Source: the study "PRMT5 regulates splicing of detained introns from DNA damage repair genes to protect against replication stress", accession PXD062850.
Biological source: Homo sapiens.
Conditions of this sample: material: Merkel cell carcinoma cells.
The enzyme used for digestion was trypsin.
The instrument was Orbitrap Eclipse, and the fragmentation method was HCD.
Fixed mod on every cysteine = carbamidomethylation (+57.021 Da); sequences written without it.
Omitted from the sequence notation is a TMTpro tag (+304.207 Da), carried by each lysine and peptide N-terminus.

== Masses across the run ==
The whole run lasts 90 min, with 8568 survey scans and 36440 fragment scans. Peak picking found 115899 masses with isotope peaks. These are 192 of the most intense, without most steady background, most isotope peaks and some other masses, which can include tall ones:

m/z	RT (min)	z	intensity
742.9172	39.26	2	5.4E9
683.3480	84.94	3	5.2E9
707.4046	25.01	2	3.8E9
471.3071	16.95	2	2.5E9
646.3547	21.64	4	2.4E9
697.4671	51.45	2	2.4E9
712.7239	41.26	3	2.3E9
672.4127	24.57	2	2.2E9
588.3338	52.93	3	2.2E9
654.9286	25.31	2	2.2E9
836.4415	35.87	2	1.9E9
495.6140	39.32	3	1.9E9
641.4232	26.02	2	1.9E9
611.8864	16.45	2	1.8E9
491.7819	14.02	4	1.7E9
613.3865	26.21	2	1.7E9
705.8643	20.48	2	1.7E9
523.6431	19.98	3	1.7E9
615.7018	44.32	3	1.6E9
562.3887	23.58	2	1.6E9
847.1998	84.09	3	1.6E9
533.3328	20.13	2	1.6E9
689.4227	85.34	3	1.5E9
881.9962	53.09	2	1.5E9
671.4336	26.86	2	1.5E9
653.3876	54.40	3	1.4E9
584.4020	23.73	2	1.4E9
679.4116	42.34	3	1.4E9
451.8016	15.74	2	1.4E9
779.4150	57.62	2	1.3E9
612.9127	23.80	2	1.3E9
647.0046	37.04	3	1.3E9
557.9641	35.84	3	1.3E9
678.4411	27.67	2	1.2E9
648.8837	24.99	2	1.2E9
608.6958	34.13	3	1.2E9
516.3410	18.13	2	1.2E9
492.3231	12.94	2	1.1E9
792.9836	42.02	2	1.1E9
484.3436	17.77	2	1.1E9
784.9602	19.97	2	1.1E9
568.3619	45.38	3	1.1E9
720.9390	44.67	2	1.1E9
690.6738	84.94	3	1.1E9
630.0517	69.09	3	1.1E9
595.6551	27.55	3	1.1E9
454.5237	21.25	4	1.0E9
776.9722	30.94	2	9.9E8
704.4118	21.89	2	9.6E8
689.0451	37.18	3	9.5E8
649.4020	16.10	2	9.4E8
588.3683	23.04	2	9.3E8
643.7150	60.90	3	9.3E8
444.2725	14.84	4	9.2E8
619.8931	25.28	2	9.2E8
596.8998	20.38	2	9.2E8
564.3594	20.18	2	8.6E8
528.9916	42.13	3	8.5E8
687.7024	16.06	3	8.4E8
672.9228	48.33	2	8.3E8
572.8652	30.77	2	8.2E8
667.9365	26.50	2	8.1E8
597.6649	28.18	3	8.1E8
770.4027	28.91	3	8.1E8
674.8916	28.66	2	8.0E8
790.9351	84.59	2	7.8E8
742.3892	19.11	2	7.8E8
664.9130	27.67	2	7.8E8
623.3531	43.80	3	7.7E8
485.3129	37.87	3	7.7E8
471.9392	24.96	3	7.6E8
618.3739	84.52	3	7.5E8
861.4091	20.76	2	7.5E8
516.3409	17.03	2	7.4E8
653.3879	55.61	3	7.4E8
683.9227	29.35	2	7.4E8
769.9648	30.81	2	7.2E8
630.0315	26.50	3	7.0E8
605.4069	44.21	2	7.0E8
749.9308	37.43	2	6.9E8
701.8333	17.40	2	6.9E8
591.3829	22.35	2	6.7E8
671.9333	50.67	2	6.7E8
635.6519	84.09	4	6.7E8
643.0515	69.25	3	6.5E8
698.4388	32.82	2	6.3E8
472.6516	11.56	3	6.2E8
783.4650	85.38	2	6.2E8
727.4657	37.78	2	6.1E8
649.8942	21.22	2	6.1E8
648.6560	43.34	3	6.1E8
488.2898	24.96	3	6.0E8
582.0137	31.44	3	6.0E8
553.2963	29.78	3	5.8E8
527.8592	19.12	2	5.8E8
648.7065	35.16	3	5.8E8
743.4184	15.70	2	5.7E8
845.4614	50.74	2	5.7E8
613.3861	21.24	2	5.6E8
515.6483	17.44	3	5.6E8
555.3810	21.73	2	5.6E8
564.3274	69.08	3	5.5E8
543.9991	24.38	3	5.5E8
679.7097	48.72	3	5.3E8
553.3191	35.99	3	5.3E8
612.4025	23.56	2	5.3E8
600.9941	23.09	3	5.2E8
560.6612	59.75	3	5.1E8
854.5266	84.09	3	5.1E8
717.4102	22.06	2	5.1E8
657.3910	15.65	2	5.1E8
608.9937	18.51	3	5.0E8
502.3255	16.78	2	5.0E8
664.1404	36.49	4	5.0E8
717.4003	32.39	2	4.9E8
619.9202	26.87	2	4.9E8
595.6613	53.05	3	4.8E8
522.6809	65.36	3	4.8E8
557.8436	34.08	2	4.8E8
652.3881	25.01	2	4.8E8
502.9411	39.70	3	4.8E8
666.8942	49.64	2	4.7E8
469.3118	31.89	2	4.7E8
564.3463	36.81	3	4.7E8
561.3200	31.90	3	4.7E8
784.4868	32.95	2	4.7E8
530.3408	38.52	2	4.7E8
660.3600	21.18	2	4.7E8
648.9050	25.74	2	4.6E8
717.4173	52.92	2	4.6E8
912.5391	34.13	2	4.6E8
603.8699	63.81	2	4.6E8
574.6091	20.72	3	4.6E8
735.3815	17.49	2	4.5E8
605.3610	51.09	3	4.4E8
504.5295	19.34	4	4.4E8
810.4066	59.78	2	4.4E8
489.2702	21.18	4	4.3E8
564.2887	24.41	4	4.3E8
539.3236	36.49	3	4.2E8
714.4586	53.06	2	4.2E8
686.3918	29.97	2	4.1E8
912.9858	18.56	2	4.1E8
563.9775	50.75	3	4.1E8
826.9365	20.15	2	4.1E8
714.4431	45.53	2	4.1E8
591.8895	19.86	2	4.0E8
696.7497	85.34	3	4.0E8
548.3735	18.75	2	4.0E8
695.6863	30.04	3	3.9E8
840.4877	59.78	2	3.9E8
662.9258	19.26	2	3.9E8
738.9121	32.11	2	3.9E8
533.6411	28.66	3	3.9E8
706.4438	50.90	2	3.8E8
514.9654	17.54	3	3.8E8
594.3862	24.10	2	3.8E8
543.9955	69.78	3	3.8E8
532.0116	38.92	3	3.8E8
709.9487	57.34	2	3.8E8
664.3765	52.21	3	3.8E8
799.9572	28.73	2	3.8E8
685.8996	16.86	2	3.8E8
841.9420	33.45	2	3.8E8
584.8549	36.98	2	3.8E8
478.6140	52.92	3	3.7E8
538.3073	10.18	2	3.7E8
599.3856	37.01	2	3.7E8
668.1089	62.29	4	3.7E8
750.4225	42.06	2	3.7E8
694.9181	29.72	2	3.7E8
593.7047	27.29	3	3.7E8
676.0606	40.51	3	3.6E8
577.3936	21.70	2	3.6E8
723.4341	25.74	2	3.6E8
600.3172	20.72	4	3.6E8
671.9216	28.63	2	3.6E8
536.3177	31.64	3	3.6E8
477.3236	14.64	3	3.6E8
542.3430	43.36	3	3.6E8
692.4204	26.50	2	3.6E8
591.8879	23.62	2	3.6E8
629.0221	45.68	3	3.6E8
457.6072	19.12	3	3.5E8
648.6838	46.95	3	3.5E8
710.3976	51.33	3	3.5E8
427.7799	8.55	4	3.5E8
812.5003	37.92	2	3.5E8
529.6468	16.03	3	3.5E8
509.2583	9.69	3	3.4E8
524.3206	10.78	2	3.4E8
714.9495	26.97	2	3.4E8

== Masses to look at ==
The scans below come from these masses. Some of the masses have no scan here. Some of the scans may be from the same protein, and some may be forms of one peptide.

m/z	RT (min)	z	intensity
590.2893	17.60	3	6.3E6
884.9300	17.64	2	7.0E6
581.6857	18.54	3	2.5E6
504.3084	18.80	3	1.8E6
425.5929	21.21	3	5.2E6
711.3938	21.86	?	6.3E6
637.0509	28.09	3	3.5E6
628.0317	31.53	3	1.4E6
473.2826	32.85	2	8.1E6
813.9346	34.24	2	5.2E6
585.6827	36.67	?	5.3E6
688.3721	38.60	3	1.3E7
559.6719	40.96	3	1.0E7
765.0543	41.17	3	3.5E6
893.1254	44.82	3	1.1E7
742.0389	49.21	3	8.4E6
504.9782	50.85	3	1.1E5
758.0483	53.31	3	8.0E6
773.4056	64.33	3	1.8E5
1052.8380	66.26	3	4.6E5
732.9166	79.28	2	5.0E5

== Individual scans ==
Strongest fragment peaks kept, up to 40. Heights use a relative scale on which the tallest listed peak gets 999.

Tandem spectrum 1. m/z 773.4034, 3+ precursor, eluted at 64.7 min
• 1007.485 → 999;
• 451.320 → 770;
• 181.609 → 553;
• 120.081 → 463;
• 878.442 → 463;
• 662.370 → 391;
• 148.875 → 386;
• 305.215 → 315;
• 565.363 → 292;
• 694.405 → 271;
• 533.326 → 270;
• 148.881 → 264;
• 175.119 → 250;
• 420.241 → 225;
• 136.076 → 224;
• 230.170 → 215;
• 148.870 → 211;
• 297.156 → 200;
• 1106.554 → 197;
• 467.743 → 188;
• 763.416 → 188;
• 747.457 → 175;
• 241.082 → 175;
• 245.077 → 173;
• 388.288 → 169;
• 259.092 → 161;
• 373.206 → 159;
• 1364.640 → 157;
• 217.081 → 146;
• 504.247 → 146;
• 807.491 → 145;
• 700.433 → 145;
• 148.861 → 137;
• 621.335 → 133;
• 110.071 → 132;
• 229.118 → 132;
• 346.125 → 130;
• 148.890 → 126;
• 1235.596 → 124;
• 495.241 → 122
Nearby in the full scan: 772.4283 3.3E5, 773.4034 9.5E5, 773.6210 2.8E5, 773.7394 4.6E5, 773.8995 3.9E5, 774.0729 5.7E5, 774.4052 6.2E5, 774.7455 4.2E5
Annotation:
imm F	120.081
internal-TD	217.081
internal-EV	229.118
internal-EE-H2O	241.082
internal-DE	245.077
internal-EE	259.092
tag ion	305.215
internal-ETD	346.125
b1	420.241
y1	451.320
internal-FLEN	504.247
b2	533.326
y2	565.363
b3	662.370
y3	694.405
b4	763.416
y4	807.491
b5	878.442
b6	1007.485
b7	1106.554
b8	1235.596
b9	1364.640
Proposed sequence: DLETDEVEEFLENK (99%)
Source protein: Transcription regulator protein BACH1 (BACH1, O14867)

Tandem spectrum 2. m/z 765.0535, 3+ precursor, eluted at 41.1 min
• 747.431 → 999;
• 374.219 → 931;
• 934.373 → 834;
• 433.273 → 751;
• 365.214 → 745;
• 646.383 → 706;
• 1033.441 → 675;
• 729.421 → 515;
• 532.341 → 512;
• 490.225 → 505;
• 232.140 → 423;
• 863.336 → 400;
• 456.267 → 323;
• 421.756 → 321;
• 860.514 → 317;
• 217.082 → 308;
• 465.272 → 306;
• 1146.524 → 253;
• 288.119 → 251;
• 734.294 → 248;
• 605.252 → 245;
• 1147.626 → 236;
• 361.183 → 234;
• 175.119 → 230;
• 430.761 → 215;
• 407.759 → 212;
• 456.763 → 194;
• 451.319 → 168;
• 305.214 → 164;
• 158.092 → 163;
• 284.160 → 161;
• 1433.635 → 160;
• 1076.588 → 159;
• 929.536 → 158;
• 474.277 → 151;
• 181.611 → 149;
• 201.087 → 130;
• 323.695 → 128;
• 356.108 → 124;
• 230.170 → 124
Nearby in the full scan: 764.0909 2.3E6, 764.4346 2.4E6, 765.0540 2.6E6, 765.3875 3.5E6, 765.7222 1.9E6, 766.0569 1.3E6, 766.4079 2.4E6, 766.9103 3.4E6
Annotation:
y1-NH3	158.092
y1	175.119
internal-EA	201.087
internal-SE	217.082
y2	232.140
internal-SEA	288.119
tag ion	305.214
y3	361.183
b1	433.273
y4	490.225
b2	532.341
y5	605.252
b3	646.383
b4-H2O	729.421
y6	734.294
b4	747.431
b5	860.514
y7	863.336
b6-H2O	929.536
y8	934.373
y9	1033.441
b7	1076.588
y10	1146.524
b8	1147.626
y13	1433.635
Proposed sequence: QVNTISEAIVAEEDEEGR (99%)
Source protein: Zinc finger protein 830 (ZNF830, Q96NB3)

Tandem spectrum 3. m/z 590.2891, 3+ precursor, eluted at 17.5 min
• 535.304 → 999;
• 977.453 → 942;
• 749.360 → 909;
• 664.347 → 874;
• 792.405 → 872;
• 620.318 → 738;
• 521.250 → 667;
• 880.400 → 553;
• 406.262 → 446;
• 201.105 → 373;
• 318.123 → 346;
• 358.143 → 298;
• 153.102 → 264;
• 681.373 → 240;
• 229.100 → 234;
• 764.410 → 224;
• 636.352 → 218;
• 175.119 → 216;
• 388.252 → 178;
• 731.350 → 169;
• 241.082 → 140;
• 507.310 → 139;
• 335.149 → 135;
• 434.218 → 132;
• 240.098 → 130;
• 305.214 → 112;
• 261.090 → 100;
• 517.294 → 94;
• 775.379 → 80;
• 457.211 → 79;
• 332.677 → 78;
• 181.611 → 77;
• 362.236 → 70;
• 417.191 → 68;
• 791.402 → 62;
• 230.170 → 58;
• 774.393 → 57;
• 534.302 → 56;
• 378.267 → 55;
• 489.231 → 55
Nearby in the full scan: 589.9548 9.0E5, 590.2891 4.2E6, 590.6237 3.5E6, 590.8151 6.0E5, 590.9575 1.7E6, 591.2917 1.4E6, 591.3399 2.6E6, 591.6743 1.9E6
Annotation:
y1	175.119
internal-PM-CO	201.105
internal-PM	229.100
internal-ME	261.090
tag ion	305.214
y2-NH3	318.123
y2	335.149
internal-PME	358.143
a1	378.267
b1	406.262
y3-NH3	417.191
y3	434.218
internal-PMEV	457.211
y8++	489.231
a2	507.310
b2-H2O	517.294
y4	521.250
b2	535.304
y5	620.318
a3	636.352
b3	664.347
y6-H2O	731.350
y6	749.360
a4	764.410
b4-H2O	774.393
b4-NH3	775.379
b4	792.405
y7	880.400
y8	977.453
Proposed sequence: TEEQPMEVSVCR (99%)
Source protein: Condensin-2 complex subunit H2 (NCAPH2, Q6IBW4)

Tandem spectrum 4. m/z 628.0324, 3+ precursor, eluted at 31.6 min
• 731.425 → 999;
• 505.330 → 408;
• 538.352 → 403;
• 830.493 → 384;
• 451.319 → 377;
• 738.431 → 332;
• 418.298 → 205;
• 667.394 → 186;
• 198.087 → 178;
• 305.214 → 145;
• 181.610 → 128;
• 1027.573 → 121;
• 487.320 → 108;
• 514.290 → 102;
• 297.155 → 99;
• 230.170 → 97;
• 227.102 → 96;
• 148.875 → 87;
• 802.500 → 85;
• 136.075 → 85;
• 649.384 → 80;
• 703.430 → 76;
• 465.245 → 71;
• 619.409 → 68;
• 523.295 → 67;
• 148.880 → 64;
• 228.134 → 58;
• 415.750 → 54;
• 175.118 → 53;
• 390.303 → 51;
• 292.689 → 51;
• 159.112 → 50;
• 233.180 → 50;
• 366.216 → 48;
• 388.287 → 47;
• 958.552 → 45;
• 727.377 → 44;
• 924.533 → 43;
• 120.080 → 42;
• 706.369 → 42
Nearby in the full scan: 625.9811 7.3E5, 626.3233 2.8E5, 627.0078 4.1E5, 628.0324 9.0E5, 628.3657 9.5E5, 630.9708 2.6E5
Annotation:
internal-PE	227.102
internal-VQ	228.134
tag ion	305.214
a1	390.303
b1	418.298
y1	451.319
b2-H2O	487.320
b2	505.330
y2	538.352
y3-H2O	649.384
y3	667.394
a4	703.430
b4	731.425
y4	738.431
a5	802.500
b5	830.493
y6	924.533
b6	958.552
b7-H2O	1027.573
Proposed sequence: LSPEVQSVAESK (99%)
Source protein: Rho GTPase-activating protein 21 (ARHGAP21, Q5T5U3)

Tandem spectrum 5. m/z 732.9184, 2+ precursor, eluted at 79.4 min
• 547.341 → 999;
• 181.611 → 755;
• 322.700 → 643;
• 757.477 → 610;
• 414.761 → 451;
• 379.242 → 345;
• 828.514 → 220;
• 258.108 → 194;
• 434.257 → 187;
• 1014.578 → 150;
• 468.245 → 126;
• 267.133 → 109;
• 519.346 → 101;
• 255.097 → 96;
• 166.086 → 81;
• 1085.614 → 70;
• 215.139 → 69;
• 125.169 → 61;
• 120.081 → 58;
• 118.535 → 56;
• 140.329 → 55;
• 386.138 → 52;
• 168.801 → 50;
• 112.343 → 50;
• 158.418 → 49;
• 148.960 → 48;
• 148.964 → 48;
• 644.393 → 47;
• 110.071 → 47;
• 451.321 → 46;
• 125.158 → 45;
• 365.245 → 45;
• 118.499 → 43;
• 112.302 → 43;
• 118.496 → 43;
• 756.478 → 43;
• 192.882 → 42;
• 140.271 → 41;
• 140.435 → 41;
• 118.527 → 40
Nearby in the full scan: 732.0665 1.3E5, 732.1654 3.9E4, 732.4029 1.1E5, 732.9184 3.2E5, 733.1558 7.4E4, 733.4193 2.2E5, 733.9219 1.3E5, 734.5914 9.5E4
Annotation:
imm F	120.081
y1	166.086
internal-LT	215.139
internal-AAD	258.108
y2	267.133
b1	434.257
internal-PLAAD	468.245
a2	519.346
b2	547.341
b3	644.393
b4	757.477
b5	828.514
b7	1014.578
b8	1085.614
Proposed sequence: ELPLAADALTF (99%)
Source protein: Plakophilin-3 (PKP3, Q9Y446)

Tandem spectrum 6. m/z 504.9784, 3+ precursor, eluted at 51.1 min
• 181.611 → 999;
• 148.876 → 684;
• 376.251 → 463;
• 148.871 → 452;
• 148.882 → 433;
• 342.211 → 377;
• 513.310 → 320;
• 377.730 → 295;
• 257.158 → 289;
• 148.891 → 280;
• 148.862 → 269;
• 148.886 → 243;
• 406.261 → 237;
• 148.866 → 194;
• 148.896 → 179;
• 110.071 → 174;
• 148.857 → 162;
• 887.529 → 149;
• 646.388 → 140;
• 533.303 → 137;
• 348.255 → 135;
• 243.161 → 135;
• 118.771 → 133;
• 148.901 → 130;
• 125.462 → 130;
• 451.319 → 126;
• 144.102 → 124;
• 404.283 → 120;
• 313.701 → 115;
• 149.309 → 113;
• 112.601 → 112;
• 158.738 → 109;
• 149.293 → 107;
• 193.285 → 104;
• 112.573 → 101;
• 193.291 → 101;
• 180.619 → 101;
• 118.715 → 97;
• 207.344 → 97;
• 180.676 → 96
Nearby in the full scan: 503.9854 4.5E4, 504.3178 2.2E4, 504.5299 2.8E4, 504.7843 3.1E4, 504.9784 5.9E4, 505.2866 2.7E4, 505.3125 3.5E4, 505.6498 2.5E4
Annotation:
imm H	110.071
b2++	257.158
b3++	313.701
b4++	342.211
a1	348.255
b1	376.251
b5++	377.730
b2	513.310
y5	533.303
y6	646.388
y9	887.529
Proposed sequence: AHLGALLSALSR (99%)
Source protein: Ras GTPase-activating protein 4 (RASA4, O43374) (or a close relative)

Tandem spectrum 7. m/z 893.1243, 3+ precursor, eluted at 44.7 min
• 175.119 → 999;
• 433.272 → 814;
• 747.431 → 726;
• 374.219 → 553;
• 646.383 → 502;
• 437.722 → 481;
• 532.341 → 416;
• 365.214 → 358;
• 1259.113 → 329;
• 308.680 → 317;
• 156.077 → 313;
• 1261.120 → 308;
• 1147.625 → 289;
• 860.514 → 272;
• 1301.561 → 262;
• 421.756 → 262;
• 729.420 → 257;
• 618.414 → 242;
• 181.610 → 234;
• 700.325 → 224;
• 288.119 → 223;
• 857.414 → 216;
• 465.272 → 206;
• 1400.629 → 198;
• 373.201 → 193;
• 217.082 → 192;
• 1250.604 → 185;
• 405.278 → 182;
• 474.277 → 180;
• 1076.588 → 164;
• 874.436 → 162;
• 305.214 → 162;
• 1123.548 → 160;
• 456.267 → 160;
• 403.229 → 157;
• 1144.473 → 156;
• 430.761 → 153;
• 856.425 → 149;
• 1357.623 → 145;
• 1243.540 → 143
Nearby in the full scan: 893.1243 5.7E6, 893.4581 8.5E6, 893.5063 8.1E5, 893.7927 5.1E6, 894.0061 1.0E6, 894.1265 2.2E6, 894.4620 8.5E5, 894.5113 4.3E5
Against scan 2, this peptide measures about 384.21 Da heavier. The peaks in common include that scan's b1, b2, b3, b4, b5, b7, b8 and y1. Moved by the same mass: that scan's y4 to 874.436 (y7 here).
Annotation:
y1	175.119
internal-SE	217.082
internal-SEA	288.119
tag ion	305.214
y5++	308.680
y6++	373.201
y3	403.229
a1	405.278
b1	433.272
y7++	437.722
b2	532.341
b3	646.383
y12-H2O++	700.325
b4-H2O	729.420
b4	747.431
y7-H2O	856.425
y7-NH3	857.414
b5	860.514
y7	874.436
b7	1076.588
b8	1147.625
y11-NH3	1301.561
y12-NH3	1400.629
Proposed sequence: QVNTISEAIVAEEDEEGRLDR (99%)
Source protein: Zinc finger protein 830 (ZNF830, Q96NB3)

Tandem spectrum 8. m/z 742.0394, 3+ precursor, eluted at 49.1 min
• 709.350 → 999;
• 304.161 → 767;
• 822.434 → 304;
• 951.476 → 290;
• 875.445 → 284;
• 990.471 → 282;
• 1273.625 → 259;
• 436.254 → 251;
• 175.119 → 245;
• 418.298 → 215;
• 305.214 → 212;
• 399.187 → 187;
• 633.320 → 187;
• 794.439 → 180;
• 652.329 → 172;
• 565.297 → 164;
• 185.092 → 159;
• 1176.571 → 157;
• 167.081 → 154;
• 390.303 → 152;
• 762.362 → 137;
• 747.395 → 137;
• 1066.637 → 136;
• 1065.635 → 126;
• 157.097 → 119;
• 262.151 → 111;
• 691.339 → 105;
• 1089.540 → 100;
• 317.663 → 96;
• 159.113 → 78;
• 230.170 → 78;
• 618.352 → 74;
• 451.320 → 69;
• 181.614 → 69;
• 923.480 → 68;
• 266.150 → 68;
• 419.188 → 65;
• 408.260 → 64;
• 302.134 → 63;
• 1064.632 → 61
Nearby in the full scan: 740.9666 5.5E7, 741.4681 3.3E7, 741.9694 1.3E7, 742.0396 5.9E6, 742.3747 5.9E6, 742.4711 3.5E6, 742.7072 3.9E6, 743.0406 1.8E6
Annotation:
internal-PS-CO	157.097
internal-PS-H2O	167.081
y1	175.119
internal-PS	185.092
internal-SVD	302.134
y2	304.161
tag ion	305.214
internal-PSVD	399.187
a1	408.260
y3	419.188
b1	436.254
b2	565.297
y5	633.320
b3	652.329
b4-H2O	691.339
b4	709.350
y6	762.362
a5	794.439
b5	822.434
y7	875.445
a6	923.480
b6	951.476
y8	990.471
y9	1089.540
y10	1176.571
y11	1273.625
Proposed sequence: MESGIEPSVDLETLDER (99%)
Source protein: Glucose-induced degradation protein 8 homolog (GID8, Q9NWU2)

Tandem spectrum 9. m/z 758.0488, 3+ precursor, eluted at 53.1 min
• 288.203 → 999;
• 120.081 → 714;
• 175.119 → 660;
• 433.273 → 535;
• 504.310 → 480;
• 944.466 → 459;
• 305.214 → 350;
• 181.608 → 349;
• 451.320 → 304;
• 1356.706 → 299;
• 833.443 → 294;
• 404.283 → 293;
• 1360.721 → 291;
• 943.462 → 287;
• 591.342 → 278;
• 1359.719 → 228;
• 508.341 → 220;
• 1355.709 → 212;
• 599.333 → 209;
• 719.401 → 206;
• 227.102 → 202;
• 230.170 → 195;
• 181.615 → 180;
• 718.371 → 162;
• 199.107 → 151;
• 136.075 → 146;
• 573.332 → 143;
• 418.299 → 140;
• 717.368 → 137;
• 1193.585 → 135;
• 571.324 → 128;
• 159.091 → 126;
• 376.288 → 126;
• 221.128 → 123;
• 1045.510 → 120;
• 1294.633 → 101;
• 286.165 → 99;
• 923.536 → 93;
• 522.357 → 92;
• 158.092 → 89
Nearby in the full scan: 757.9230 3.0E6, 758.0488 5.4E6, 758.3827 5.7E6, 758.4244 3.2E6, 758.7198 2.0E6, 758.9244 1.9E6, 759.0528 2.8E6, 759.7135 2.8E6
Annotation:
imm F	120.081
y1-NH3	158.092
imm W	159.091
y1	175.119
internal-TP	199.107
internal-PE	227.102
y2	288.203
tag ion	305.214
b1	433.273
b2	504.310
b3-H2O	573.332
b3	591.342
y6	717.368
b4	719.401
b5	833.443
y8	943.462
Proposed sequence: QASQNFTFTPEWGADLR (99%)
Source protein: Asparaginyl-tRNA synthetase (NARS2, Q96I59)

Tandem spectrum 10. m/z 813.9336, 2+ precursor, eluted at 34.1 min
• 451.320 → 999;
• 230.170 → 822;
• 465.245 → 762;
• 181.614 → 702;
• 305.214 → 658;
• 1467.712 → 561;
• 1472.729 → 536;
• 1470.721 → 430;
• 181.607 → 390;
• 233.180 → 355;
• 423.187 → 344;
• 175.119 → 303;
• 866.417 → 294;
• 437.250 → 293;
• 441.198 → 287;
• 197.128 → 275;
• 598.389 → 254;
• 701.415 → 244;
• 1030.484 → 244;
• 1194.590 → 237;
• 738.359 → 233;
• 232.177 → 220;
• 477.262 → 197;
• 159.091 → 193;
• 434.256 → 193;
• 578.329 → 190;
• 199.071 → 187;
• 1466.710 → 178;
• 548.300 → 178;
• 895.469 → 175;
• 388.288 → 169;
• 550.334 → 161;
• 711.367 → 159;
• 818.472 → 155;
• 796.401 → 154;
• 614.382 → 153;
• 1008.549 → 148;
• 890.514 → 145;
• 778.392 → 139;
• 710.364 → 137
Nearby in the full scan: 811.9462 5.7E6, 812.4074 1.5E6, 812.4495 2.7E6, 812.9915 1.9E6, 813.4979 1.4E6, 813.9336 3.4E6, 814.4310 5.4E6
Annotation:
tag ion	305.214
a1	437.250
y1	451.320
b1	465.245
a2	550.334
b2	578.329
y2	598.389
a3	710.364
b3	738.359
y4	818.472
b5	866.417
Proposed sequence: CLCAGYFK (99%)
Source protein: Probable ATP-dependent RNA helicase DHX40 (DHX40, Q8IX18)

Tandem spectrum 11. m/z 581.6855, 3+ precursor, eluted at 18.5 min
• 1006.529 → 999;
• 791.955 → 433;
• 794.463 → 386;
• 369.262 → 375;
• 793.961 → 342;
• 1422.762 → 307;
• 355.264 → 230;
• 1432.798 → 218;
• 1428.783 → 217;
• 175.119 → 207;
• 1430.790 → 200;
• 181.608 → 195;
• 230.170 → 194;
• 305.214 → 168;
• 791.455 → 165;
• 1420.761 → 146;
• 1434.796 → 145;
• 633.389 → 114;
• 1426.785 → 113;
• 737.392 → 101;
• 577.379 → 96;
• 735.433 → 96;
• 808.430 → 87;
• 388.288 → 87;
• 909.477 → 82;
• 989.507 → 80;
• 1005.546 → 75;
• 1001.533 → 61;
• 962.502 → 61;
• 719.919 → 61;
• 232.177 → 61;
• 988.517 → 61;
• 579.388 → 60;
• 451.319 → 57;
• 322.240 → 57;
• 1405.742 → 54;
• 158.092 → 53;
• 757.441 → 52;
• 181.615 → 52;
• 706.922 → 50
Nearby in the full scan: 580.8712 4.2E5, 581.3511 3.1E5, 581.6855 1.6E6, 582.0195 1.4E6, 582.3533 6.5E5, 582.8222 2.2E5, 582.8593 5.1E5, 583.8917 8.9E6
Annotation:
y1-NH3	158.092
y1	175.119
tag ion	305.214
b1++	369.262
b7++	633.389
b8++	706.922
b9++	735.433
y7	737.392
y8	808.430
y9	909.477
y10-H2O	988.517
y10-NH3	989.507
y10	1006.529
Proposed sequence: KPTATGTFGVR (99%)
Source protein: Rho GTPase-activating protein 21 (ARHGAP21, Q5T5U3)

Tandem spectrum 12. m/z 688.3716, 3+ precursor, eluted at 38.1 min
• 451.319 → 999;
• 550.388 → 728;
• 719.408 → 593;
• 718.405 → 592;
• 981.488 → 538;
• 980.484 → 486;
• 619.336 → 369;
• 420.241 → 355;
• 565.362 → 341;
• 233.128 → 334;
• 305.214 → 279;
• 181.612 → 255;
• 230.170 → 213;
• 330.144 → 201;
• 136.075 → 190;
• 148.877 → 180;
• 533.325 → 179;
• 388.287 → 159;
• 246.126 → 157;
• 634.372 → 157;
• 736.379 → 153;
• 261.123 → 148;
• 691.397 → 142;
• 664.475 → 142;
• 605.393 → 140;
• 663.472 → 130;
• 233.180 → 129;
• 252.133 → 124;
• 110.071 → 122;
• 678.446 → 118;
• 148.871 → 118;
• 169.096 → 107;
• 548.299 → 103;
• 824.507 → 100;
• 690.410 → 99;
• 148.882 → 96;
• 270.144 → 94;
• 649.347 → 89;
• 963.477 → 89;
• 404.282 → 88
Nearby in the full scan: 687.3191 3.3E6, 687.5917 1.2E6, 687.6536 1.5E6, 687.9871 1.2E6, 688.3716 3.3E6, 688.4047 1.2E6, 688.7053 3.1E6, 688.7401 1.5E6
Annotation:
imm Y	136.075
tag ion	305.214
b1	420.241
y1	451.319
b2	533.325
y2	550.388
b3	634.372
y3	663.472
b4	691.397
b7	980.484
b7 iso1	981.488
Proposed sequence: DITGSSDPYCIVK (99%)
Source protein: Ras GTPase-activating protein 4 (RASA4, O43374) (or a close relative)

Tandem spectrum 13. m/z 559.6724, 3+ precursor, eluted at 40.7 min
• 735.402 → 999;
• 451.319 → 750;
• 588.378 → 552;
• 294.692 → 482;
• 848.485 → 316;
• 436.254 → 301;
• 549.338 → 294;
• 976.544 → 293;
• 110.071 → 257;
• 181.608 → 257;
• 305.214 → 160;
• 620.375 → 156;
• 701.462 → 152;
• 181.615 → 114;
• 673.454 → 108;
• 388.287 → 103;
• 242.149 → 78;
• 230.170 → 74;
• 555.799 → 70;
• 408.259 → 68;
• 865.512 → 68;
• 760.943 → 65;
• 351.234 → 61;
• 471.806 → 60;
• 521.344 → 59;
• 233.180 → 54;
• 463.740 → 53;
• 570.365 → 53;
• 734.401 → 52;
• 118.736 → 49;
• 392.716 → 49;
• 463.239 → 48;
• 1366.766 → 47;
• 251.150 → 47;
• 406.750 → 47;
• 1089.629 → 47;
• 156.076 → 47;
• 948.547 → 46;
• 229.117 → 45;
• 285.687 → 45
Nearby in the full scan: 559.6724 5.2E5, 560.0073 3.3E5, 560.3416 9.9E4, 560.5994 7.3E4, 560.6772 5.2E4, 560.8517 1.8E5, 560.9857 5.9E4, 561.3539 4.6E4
Annotation:
imm H	110.071
internal-DL	229.117
internal-LQ	242.149
internal-LH	251.150
y2++	294.692
tag ion	305.214
y3++	351.234
y4-NH3++	406.750
a1	408.259
b1	436.254
y1	451.319
y5++	471.806
a2	521.344
b2	549.338
y2-H2O	570.365
y2	588.378
b3	620.375
y3	701.462
b4	735.402
b5	848.485
a6	948.547
b6	976.544
b7	1089.629
Proposed sequence: MIADLQLHK (99%)
Source protein: Pantothenate kinase 1 (PANK1, Q8TE04)

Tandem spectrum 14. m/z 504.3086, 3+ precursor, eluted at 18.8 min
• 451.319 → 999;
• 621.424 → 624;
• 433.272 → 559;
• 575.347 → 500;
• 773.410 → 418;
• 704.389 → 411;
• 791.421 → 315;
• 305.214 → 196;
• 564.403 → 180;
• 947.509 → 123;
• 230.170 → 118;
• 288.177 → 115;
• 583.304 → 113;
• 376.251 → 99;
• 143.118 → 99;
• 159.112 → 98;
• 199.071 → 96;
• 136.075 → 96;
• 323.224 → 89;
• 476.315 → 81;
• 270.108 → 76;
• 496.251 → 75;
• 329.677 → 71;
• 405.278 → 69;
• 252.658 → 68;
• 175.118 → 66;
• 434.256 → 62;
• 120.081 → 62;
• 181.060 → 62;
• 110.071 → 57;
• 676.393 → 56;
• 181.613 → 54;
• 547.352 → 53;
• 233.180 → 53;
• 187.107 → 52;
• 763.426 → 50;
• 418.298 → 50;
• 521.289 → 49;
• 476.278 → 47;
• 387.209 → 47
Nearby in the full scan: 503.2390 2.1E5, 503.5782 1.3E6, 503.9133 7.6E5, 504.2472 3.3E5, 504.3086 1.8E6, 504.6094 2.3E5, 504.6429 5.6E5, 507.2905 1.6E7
Annotation:
internal-SV-CO	159.112
internal-SV	187.107
tag ion	305.214
y1	451.319
a3	547.352
y2	564.403
b3	575.347
y3	621.424
a4	676.393
b4	704.389
a5	763.426
b5-H2O	773.410
b5	791.421
b7	947.509
Proposed sequence: VNGESVGIK (55%) or VNGESVIGK (20%)
These differ by one swap of neighbours.

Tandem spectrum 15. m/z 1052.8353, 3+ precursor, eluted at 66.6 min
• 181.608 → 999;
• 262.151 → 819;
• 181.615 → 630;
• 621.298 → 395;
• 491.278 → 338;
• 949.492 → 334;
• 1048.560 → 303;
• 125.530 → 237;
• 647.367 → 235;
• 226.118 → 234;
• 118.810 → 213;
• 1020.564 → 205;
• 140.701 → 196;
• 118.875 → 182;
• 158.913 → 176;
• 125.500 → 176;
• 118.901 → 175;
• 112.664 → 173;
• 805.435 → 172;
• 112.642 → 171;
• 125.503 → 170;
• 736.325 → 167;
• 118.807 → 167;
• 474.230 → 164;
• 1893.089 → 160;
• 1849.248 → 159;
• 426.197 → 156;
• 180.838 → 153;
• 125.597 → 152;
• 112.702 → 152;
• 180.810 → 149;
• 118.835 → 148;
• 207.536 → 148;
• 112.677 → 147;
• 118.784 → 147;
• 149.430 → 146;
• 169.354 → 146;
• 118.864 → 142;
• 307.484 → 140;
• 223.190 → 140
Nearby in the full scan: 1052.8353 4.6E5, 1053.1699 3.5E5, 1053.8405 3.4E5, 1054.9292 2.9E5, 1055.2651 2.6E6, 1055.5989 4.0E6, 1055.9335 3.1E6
Annotation:
y2	262.151
internal-PQEA	426.197
y4	474.230
b2	491.278
y5	621.298
b4	647.367
y6	736.325
b6	805.435
b8	949.492
a9	1020.564
b9	1048.560
Proposed sequence: AN(deam)GVASSGVPQEAENEFLSLDDFPDSR (90%)
Source protein: Condensin-2 complex subunit H2 (NCAPH2, Q6IBW4)

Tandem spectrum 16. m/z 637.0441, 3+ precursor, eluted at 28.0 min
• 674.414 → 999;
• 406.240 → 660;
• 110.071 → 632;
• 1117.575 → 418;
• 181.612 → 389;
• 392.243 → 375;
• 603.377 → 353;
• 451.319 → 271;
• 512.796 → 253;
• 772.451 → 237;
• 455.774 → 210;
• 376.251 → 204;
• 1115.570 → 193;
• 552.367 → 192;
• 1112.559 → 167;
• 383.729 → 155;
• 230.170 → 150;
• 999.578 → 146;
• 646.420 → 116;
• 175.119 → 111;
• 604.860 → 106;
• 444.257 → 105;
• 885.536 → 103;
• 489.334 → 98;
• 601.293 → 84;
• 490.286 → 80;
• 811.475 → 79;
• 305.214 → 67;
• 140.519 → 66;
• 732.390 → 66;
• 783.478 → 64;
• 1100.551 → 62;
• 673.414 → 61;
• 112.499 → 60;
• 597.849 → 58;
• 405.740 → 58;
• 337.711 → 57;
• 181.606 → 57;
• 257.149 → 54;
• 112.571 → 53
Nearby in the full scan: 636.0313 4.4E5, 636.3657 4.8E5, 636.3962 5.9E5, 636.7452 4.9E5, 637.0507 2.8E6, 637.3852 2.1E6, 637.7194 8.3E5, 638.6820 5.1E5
Annotation:
imm H	110.071
tag ion	305.214
b1	376.251
b5++	406.240
y1	451.319
b6++	455.774
b2	489.334
b7++	512.796
y2	552.367
b9++	597.849
b3	603.377
a4	646.420
b4	674.414
y4	772.451
a5	783.478
b5	811.475
y5	885.536
y6	999.578
Proposed sequence: AINAHVNLGYTK (99%)
Source protein: Protein NipSnap homolog 3B (NIPSNAP3B, Q9BS92)

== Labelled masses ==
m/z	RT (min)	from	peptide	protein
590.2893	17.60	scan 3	TEEQPMEVSVCR	NCAPH2
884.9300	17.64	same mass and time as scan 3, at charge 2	TEEQPMEVSVCR	NCAPH2
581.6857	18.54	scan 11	KPTATGTFGVR	ARHGAP21
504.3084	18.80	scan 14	VNGESVGIK (uncertain)	-
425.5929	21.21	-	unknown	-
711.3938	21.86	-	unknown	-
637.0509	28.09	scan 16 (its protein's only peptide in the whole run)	AINAHVNLGYTK	NIPSNAP3B (rests on one peptide)
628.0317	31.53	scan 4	LSPEVQSVAESK	ARHGAP21
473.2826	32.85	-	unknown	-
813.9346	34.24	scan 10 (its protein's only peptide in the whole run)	CLCAGYFK	DHX40 (rests on one peptide)
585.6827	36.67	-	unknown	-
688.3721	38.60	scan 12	DITGSSDPYCIVK	RASA4 (or a close relative)
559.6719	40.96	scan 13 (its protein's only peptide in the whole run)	MIADLQLHK	PANK1 (rests on one peptide)
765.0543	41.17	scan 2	QVNTISEAIVAEEDEEGR	ZNF830
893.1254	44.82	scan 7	QVNTISEAIVAEEDEEGRLDR	ZNF830
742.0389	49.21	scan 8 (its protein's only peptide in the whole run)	MESGIEPSVDLETLDER	GID8 (rests on one peptide)
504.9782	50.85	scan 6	AHLGALLSALSR	RASA4 (or a close relative)
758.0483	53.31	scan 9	QASQNFTFTPEWGADLR	NARS2
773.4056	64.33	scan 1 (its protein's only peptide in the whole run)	DLETDEVEEFLENK	BACH1 (rests on one peptide)
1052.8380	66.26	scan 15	AN(deam)GVASSGVPQEAENEFLSLDDFPDSR	NCAPH2
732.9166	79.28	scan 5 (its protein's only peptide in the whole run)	ELPLAADALTF	PKP3 (rests on one peptide)

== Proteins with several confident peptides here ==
- Scans 2 and 7: 2 peptides of Zinc finger protein 830 (ZNF830, Q96NB3). These scans cover residues 283-303 of its 372 residues.
- Scans 3 and 15: 2 peptides of Condensin-2 complex subunit H2 (NCAPH2, Q6IBW4). These scans cover residues 102-128 and 220-231 of its 605 residues.
- Scans 4 and 11: 2 peptides of Rho GTPase-activating protein 21 (ARHGAP21, Q5T5U3). These scans cover residues 1138-1148 and 1604-1615 of its 1958 residues.
- Scans 6 and 12: 2 peptides of Ras GTPase-activating protein 4 (RASA4, O43374). These scans cover residues 21-33 and 418-429 of its 803 residues. Each could also come from a close relative.